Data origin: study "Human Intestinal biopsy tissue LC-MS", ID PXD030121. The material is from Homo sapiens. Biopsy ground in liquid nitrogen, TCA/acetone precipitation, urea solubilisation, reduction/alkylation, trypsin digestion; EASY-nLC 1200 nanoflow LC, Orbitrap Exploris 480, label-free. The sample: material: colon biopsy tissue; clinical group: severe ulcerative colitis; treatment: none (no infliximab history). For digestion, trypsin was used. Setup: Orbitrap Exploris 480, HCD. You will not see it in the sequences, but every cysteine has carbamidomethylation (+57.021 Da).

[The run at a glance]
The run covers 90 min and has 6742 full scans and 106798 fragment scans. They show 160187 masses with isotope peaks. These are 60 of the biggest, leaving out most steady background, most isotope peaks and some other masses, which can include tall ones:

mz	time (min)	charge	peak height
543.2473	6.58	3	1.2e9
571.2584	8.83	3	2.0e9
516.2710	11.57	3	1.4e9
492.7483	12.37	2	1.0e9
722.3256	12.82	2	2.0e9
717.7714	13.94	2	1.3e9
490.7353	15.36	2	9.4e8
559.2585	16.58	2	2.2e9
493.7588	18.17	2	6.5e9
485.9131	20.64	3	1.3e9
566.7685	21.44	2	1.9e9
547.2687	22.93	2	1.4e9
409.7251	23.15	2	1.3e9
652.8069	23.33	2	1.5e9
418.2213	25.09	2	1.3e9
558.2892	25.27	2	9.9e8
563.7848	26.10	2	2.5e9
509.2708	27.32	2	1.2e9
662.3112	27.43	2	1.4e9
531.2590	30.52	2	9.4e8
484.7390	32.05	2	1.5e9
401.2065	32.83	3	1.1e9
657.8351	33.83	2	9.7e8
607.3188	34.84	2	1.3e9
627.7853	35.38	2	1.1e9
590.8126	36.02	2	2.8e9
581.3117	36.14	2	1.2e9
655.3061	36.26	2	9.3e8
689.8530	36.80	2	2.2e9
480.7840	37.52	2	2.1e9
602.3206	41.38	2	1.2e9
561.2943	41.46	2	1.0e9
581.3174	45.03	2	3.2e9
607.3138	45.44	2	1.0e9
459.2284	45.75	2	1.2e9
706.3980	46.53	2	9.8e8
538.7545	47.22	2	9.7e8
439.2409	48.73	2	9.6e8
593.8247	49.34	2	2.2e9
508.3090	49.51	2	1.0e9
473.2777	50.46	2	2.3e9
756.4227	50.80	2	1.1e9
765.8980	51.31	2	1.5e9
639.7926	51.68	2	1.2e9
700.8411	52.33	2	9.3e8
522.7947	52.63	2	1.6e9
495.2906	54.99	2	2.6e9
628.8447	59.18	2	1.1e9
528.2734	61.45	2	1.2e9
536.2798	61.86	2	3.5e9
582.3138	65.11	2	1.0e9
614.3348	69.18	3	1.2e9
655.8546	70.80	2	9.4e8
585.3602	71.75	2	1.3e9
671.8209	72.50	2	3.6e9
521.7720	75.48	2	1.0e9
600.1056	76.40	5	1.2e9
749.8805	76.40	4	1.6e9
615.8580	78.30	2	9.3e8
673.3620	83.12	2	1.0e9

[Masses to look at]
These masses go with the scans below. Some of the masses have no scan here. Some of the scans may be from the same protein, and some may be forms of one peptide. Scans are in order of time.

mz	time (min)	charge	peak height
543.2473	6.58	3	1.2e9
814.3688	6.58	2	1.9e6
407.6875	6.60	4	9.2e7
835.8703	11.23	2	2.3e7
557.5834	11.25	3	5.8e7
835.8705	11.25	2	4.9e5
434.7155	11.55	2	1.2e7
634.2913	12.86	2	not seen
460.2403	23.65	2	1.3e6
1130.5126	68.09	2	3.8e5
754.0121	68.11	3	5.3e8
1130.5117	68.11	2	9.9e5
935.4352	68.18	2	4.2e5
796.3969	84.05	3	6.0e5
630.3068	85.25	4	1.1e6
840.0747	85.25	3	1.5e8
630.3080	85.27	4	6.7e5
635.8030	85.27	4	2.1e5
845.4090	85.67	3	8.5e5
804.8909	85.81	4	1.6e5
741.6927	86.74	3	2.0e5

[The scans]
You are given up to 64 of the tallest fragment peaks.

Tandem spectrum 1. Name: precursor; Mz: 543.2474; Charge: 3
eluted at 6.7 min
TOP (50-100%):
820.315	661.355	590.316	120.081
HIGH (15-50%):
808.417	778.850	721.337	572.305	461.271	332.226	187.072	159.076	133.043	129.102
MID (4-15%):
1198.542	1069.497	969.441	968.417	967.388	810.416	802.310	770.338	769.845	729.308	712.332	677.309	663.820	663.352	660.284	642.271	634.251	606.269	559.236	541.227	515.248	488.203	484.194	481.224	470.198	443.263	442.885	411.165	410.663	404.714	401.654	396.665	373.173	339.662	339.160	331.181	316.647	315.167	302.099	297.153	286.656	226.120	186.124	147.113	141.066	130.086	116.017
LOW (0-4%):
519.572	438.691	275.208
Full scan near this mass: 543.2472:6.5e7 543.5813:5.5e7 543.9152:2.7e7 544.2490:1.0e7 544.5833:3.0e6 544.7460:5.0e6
Labelled peaks: 147.113 = y1 | 275.208 = y2 | 332.226 = y3 | 461.271 = y4 | 590.316 = y5 | 661.355 = y6 | 331.181 = y6(2+) | 808.417 = y7 | 404.714 = y7(2+) | 1069.497 = y9 | 1198.542 = y10 | 663.820 = y11(2+) | 442.885 = y11(3+) | 721.337 = y12(2+) | 481.224 = y12(3+) | 778.850 = y13(2+) | 519.572 = y13(3+) | 187.072 = b2 | 302.099 = b3 | 559.236 = b5 | 660.284 = b6 | 820.315 = b7 | 410.663 = b7(2+) | 967.388 = b8 | 484.194 = b8(2+) | 129.102 = y1-H2O | 130.086 = y1-NH3 | 443.263 = y4-H2O | 572.305 = y5-H2O | 286.656 = y5-H2O(2+) | 712.332 = y12-H2O(2+) | 769.845 = y13-H2O(2+) | 770.338 = y13-NH3(2+) | 541.227 = b5-H2O | 642.271 = b6-H2O | 802.310 = b7-H2O | 401.654 = b7-H2O(2+) | 159.076 = a2 | 186.124 = int. GK | 297.153 = int. EGK-H2O | 315.167 = int. EGK | 373.173 = int. DKE | 120.081 = imm(F) | 133.043 = imm(C(cam))
Peptide candidates:
  ADDKETCFAEEGKK (confidence 99%)

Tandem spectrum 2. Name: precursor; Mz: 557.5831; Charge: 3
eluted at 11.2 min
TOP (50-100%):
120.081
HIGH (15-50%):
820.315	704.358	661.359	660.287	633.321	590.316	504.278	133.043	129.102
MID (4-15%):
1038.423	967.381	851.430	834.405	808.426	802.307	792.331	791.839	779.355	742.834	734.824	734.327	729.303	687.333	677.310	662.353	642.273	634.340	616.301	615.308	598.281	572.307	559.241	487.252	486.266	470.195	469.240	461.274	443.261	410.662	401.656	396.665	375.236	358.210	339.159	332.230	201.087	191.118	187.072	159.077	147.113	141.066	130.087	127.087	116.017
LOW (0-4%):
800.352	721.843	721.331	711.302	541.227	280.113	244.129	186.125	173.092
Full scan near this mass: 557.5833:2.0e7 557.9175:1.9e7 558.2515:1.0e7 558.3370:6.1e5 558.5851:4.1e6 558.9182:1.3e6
Against scan 1, the neutral mass is about 43.01 Da heavier. Recurring here: that scan's b2, b5, b6, b7, b7(2+), b8 and y1. Moved by the same mass: scan 1's y3 to 375.236, y4 to 504.278, y5 to 633.321, y6 to 704.358, y7 to 851.430.
Labelled peaks: 147.113 = y1 | 375.236 = y3 | 504.278 = y4 | 633.321 = y5 | 704.358 = y6 | 851.430 = y7 | 742.834 = y12(2+) | 800.352 = y13(2+) | 187.072 = b2 | 559.241 = b5 | 660.287 = b6 | 820.315 = b7 | 410.662 = b7(2+) | 967.381 = b8 | 1038.423 = b9 | 129.102 = y1-H2O | 130.087 = y1-NH3 | 358.210 = y3-NH3 | 486.266 = y4-H2O | 487.252 = y4-NH3 | 244.129 = y4-NH3(2+) | 615.308 = y5-H2O | 616.301 = y5-NH3 | 687.333 = y6-NH3 | 834.405 = y7-NH3 | 734.327 = y12-NH3(2+) | 791.839 = y13-NH3(2+) | 541.227 = b5-H2O | 642.273 = b6-H2O | 802.307 = b7-H2O | 401.656 = b7-H2O(2+) | 159.077 = a2 | 173.092 = int. AE-CO | 201.087 = int. AE | 120.081 = imm(F) | 133.043 = imm(C(cam)) | 734.824 = y12-NH3(2+) isotope
Peptide candidates:
  ADDKETCFAEEGK[Carbamyl]K (confidence 90%)

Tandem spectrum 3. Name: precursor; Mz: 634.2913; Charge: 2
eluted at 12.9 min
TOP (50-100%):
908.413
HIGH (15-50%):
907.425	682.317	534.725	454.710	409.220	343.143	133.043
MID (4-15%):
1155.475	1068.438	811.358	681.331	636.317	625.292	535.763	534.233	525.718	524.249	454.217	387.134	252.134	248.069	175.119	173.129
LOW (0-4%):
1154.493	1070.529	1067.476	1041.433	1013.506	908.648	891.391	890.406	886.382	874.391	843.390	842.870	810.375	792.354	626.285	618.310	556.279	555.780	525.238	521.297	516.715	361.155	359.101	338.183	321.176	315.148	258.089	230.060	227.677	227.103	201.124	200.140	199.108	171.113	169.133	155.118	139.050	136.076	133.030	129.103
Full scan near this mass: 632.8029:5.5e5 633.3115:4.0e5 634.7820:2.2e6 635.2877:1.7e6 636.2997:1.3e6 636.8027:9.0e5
Labelled peaks: 175.119 = y1 | 338.183 = y2 | 409.220 = y3 | 681.331 = y6 | 810.375 = y7 | 907.425 = y8 | 454.217 = y8(2+) | 534.233 = y9(2+) | 1154.493 = y10 | 201.124 = b2 | 361.155 = b3 | 890.406 = y8-NH3 | 525.718 = y9-NH3(2+) | 343.143 = b3-H2O | 173.129 = a2 | 625.292 = prec-H2O(2+) | 387.134 = int. CPE | 133.043 = imm(C(cam)) | 136.076 = imm(Y)
Peptide candidates:
  ISCPEGTNAYR (confidence 99%)

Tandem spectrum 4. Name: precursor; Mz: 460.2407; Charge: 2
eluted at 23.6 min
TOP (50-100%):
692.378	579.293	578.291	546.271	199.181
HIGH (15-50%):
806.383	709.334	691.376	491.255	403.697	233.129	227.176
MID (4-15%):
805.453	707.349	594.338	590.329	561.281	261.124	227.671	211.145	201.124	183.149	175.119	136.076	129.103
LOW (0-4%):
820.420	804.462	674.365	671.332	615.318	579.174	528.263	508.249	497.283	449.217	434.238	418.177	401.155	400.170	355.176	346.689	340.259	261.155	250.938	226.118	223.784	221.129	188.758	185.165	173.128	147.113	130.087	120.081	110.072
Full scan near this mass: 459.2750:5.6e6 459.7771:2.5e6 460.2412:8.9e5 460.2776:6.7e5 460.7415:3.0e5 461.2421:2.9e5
Labelled peaks: 147.113 = y1 | 261.155 = y2 | 449.217 = y4 | 546.271 = y5 | 709.334 = y6 | 355.176 = y6(2+) | 806.383 = y7 | 403.697 = y7(2+) | 211.145 = b2 | 129.103 = y1-H2O | 130.087 = y1-NH3 | 183.149 = a2 | 136.076 = imm(Y)
Peptide candidates:
  IPYPGMNK (confidence 99%)

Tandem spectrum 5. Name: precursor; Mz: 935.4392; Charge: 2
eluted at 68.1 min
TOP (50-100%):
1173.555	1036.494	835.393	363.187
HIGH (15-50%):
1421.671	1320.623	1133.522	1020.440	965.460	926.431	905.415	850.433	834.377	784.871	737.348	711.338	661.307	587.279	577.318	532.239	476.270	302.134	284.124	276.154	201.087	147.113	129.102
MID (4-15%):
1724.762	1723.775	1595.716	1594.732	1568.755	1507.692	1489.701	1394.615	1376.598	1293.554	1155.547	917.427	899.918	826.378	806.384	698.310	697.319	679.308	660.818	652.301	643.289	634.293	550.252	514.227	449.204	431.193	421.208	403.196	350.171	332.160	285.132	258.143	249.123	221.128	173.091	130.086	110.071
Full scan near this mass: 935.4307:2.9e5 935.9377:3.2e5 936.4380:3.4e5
Labelled peaks: 147.113 = y1 | 276.154 = y2 | 363.187 = y3 | 476.270 = y4 | 577.318 = y5 | 737.348 = y6 | 850.433 = y7 | 965.460 = y8 | 1036.494 = y9 | 1173.555 = y10 | 587.279 = y10(2+) | 1320.623 = y11 | 660.818 = y11(2+) | 1421.671 = y12 | 711.338 = y12(2+) | 1568.755 = y13 | 784.871 = y13(2+) | 835.393 = y14(2+) | 899.918 = y15(2+) | 201.087 = b2 | 302.134 = b3 | 449.204 = b4 | 550.252 = b5 | 697.319 = b6 | 834.377 = b7 | 905.415 = b8 | 1020.440 = b9 | 1133.522 = b10 | 1293.554 = b11 | 1394.615 = b12 | 1507.692 = b13 | 1594.732 = b14 | 1723.775 = b15 | 129.102 = y1-H2O | 130.086 = y1-NH3 | 258.143 = y2-H2O | 1155.547 = y10-H2O | 652.301 = y11-NH3(2+) | 284.124 = b3-H2O | 431.193 = b4-H2O | 532.239 = b5-H2O | 679.308 = b6-H2O | 1376.598 = b12-H2O | 173.091 = a2 | 421.208 = a4 | 806.384 = a7 | 926.431 = prec-H2O(2+) | 221.128 = int. TF-CO | 249.123 = int. TF | 285.132 = int. FH | 332.160 = int. TFT-H2O | 350.171 = int. TFT | 110.071 = imm(H)
Peptide candidates:
  AETFTFHADICTLSEK (confidence 99%)

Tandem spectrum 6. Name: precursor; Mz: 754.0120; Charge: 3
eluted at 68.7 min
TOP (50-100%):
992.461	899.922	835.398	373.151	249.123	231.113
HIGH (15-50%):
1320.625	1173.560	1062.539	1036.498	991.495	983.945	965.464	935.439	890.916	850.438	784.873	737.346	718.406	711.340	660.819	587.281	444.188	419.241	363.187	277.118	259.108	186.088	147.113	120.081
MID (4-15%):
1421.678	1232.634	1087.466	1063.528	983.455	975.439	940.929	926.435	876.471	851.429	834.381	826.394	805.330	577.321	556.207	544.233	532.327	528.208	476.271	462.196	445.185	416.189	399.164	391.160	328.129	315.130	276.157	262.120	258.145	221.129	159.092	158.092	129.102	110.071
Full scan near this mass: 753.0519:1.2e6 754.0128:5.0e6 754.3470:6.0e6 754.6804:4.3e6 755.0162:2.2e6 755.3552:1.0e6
Compared with scan 5, the neutral mass is about 390.15 Da heavier. Recurring here: scan 5's y10(2+), y11, y11(2+), y12, y12(2+), y13(2+), y14(2+) and y15(2+). Shifted by that mass: scan 5's b6 to 1087.466 (b9 here).
Labelled peaks: 147.113 = y1 | 276.157 = y2 | 363.187 = y3 | 476.271 = y4 | 577.321 = y5 | 737.346 = y6 | 850.438 = y7 | 965.464 = y8 | 1036.498 = y9 | 1173.560 = y10 | 587.281 = y10(2+) | 1320.625 = y11 | 660.819 = y11(2+) | 1421.678 = y12 | 711.340 = y12(2+) | 784.873 = y13(2+) | 835.398 = y14(2+) | 899.922 = y15(2+) | 935.439 = y16(2+) | 992.461 = y17(2+) | 277.118 = b2 | 391.160 = b3 | 462.196 = b4 | 1087.466 = b9 | 129.102 = y1-H2O | 258.145 = y2-H2O | 826.394 = y14-H2O(2+) | 890.916 = y15-H2O(2+) | 926.435 = y16-H2O(2+) | 983.455 = y17-H2O(2+) | 259.108 = b2-H2O | 373.151 = b3-H2O | 444.188 = b4-H2O | 983.945 = b17-H2O(2+) | 249.123 = a2 | 158.092 = int. NA-CO | 186.088 = int. NA | 262.120 = int. FN | 315.130 = int. NAE | 110.071 = imm(H) | 120.081 = imm(F)
Peptide candidates:
  EFNAETFTFHADICTLSEK (confidence 99%)

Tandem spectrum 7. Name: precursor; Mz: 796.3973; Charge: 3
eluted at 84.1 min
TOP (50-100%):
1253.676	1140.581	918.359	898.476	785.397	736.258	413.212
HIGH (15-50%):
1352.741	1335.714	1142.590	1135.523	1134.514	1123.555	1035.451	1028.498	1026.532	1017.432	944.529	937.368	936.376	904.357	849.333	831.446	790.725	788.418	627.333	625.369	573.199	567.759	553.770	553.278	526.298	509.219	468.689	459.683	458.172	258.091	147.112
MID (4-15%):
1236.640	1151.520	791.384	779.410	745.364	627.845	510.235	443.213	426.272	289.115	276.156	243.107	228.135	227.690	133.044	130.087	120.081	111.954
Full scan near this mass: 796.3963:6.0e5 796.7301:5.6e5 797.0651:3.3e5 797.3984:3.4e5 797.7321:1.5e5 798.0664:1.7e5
Labelled peaks: 147.112 = y1 | 276.156 = y2 | 413.212 = y3 | 526.298 = y4 | 625.369 = y5 | 785.397 = y6 | 898.476 = y7 | 1026.532 = y8 | 1140.581 = y9 | 1253.676 = y10 | 627.333 = y10(2+) | 1352.741 = y11 | 258.091 = b2 | 458.172 = b4 | 573.199 = b5 | 736.258 = b6 | 849.333 = b7 | 936.376 = b8 | 1035.451 = b9 | 1134.514 = b10 | 130.087 = y1-NH3 | 1123.555 = y9-NH3 | 1236.640 = y10-NH3 | 1335.714 = y11-NH3 | 918.359 = b8-H2O | 1017.432 = b9-H2O | 790.725 = prec-NH3(3+) | 228.135 = int. LN | 243.107 = int. NQ | 426.272 = int. VVLN | 133.044 = imm(C(cam)) | 1135.523 = b10 isotope
Peptide candidates:
  PCAEDYLSVVLNQLCVLHEK (confidence 99%)

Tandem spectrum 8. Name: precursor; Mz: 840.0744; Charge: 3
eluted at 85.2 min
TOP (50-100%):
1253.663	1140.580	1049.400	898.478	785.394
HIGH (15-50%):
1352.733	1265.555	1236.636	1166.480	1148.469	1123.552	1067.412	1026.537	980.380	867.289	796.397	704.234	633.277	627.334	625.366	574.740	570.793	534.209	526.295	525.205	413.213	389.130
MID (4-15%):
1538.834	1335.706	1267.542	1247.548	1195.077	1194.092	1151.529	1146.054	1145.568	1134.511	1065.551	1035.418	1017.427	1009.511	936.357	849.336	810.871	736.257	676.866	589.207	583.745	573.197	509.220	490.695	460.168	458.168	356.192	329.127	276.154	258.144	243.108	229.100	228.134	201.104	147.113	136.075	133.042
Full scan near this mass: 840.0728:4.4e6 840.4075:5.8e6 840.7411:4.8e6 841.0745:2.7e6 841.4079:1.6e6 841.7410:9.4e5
Compared with scan 7, this peptide measures about 131.03 Da heavier. Recurring here: that scan's y5, y6, y7, y8, y9, y10, y10(2+) and y11. Moved by the same mass: scan 7's b2 to 389.130 (b3 here), b4 to 589.207 (b5 here), b5 to 704.234 (b6 here), b7 to 980.380 (b8 here), b8 to 1067.412 (b9 here).
Labelled peaks: 147.113 = y1 | 276.154 = y2 | 413.213 = y3 | 526.295 = y4 | 625.366 = y5 | 785.394 = y6 | 898.478 = y7 | 1026.537 = y8 | 1140.580 = y9 | 570.793 = y9(2+) | 1253.663 = y10 | 627.334 = y10(2+) | 1352.733 = y11 | 676.866 = y11(2+) | 1538.834 = y13 | 1065.551 = y18(2+) | 1145.568 = y19(2+) | 1194.092 = y20(2+) | 796.397 = y20(3+) | 229.100 = b2 | 389.130 = b3 | 460.168 = b4 | 589.207 = b5 | 704.234 = b6 | 980.380 = b8 | 1067.412 = b9 | 1166.480 = b10 | 1265.555 = b11 | 258.144 = y2-H2O | 1009.511 = y8-NH3 | 1123.552 = y9-NH3 | 1236.636 = y10-NH3 | 1335.706 = y11-NH3 | 1049.400 = b9-H2O | 1148.469 = b10-H2O | 1247.548 = b11-H2O | 201.104 = a2 | 228.134 = int. LN | 243.108 = int. NQ | 329.127 = int. PCA | 356.192 = int. LNQ | 458.168 = int. PCAE | 573.197 = int. PCAED | 736.257 = int. PCAEDY | 133.042 = imm(C(cam)) | 136.075 = imm(Y)
Peptide candidates:
  MPCAEDYLSVVLNQLCVLHEK (confidence 99%)

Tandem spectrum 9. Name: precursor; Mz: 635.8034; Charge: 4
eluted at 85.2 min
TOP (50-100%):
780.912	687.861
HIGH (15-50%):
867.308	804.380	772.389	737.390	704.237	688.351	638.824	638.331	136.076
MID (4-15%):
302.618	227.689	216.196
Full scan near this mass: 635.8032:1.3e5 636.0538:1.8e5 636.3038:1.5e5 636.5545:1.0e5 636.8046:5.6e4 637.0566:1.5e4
Labelled peaks: 638.331 = y10(2+) | 687.861 = y11(2+) | 737.390 = y12(2+) | 780.912 = y13(2+) | 704.237 = b6 | 867.308 = b7 | 772.389 = y13-NH3(2+) | 136.076 = imm(Y)
Peptide candidates:
  MPCAEDYLSVVLNQLCVLHEK, carrying a sodium ion in place of a proton (+21.982 Da) at an undetermined site (confidence 40%)

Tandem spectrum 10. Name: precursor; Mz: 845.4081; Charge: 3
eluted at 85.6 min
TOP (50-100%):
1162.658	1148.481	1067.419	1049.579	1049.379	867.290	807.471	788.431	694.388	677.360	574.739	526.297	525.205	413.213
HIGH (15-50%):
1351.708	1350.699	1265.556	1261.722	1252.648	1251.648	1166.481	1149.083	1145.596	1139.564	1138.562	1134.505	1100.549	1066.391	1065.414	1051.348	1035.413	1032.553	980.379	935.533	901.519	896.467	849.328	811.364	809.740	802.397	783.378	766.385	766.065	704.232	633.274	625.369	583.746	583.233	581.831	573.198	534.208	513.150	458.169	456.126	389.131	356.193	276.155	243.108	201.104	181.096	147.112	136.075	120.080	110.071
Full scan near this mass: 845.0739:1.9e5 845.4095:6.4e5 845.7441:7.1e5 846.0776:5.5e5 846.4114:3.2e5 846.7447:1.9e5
Labelled peaks: no assignments
Peptide candidates: unassigned

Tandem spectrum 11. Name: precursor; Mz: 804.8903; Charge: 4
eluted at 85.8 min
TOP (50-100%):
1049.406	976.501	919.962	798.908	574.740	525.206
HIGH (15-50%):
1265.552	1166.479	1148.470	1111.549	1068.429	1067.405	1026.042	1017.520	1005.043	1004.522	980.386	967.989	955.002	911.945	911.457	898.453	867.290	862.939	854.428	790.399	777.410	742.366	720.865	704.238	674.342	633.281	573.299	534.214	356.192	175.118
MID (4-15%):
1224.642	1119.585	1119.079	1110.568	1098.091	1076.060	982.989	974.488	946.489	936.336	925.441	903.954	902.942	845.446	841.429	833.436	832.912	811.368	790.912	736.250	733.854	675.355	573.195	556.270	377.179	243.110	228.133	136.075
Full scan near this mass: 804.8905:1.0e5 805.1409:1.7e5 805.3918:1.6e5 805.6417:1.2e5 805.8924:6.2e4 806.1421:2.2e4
Against scan 8, this peptide measures about 698.33 Da heavier. Recurring here: that scan's b6, b8, b9, b10 and b11. Moved by the same mass, divided by the ion's charge: that scan's y1 to 845.446 (y7 here), y2 to 974.488 (y8 here), y3 to 1111.549 (y9 here), y4 to 1224.642 (y10 here), y9(2+) to 919.962 (y15(2+) here).
Labelled peaks: 175.118 = y1 | 377.179 = y3 | 573.299 = y5 | 674.342 = y6 | 845.446 = y7 | 974.488 = y8 | 1111.549 = y9 | 556.270 = y9(2+) | 1224.642 = y10 | 742.366 = y12(2+) | 798.908 = y13(2+) | 862.939 = y14(2+) | 919.962 = y15(2+) | 976.501 = y16(2+) | 1026.042 = y17(2+) | 1119.079 = y19(2+) | 704.238 = b6 | 867.290 = b7 | 980.386 = b8 | 1067.405 = b9 | 1166.479 = b10 | 1265.552 = b11 | 733.854 = y12-NH3(2+) | 790.399 = y13-NH3(2+) | 854.428 = y14-NH3(2+) | 911.457 = y15-NH3(2+) | 967.989 = y16-NH3(2+) | 1017.520 = y17-NH3(2+) | 1110.568 = y19-NH3(2+) | 1049.406 = b9-H2O | 1148.470 = b10-H2O | 228.133 = int. LN | 243.110 = int. NQ | 356.192 = int. LNQ | 573.195 = int. PCAED | 136.075 = imm(Y) | 1119.585 = y19(2+) isotope
Peptide candidates:
  MPCAEDYLSVVLNQLCVLHEK[Carbamyl]TPVSDR (confidence 90%)

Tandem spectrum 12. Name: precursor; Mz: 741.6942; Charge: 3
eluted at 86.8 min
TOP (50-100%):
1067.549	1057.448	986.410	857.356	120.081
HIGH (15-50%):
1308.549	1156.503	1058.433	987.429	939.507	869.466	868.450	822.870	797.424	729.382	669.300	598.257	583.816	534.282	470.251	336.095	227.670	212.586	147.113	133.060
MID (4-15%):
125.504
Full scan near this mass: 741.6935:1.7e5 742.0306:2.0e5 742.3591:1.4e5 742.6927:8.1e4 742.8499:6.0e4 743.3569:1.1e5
Labelled peaks: 598.257 = y4 | 669.300 = y5 | 857.356 = y7 | 986.410 = y8 | 1057.448 = y9 | 1156.503 = y10 | 797.424 = b7 | 868.450 = b8 | 939.507 = b9 | 1067.549 = b10
Peptide candidates:
  LPQLVDMAAQVAEGMAYMER (confidence 90%)

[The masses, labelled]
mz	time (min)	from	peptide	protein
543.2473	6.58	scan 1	ADDKETCFAEEGKK	ALB
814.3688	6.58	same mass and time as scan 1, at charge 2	ADDKETCFAEEGKK	ALB
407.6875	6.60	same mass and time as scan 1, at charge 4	ADDKETCFAEEGKK	ALB
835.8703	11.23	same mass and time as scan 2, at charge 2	ADDKETCFAEEGK[Carbamyl]K	ALB
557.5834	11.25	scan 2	ADDKETCFAEEGK[Carbamyl]K	ALB
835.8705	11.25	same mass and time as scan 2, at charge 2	ADDKETCFAEEGK[Carbamyl]K	ALB
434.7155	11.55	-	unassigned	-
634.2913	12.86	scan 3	ISCPEGTNAYR	REG1A (or a close relative)
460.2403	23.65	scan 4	IPYPGMNK	FGR
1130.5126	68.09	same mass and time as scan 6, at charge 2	EFNAETFTFHADICTLSEK	ALB
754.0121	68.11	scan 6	EFNAETFTFHADICTLSEK	ALB
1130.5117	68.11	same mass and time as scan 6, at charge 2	EFNAETFTFHADICTLSEK	ALB
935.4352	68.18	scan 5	AETFTFHADICTLSEK	ALB
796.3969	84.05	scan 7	PCAEDYLSVVLNQLCVLHEK	ALB
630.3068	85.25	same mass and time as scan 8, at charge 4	MPCAEDYLSVVLNQLCVLHEK	ALB
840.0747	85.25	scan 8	MPCAEDYLSVVLNQLCVLHEK	ALB
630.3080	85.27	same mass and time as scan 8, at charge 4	MPCAEDYLSVVLNQLCVLHEK	ALB
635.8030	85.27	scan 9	MPCAEDYLSVVLNQLCVLHEK with a sodium ion in place of a proton (+21.982 Da); the site is not settled (only a guess)	ALB, if the peptide is right
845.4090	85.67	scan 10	unassigned	-
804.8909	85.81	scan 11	MPCAEDYLSVVLNQLCVLHEK[Carbamyl]TPVSDR	ALB
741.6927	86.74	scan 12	LPQLVDMAAQVAEGMAYMER	FGR

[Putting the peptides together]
- Scans 1, 2, 5, 6, 7, 8 and 11: 6 peptides of Albumin (ALB, P02768). These scans cover residues 470-496, 525-543 and 585-598 of its 609 residues. Scan 9 may belong here too.
- Scans 4 and 12: 2 peptides of Tyrosine-protein kinase Fgr (FGR, P09769). These scans cover residues 356-375 and 457-464 of its 529 residues.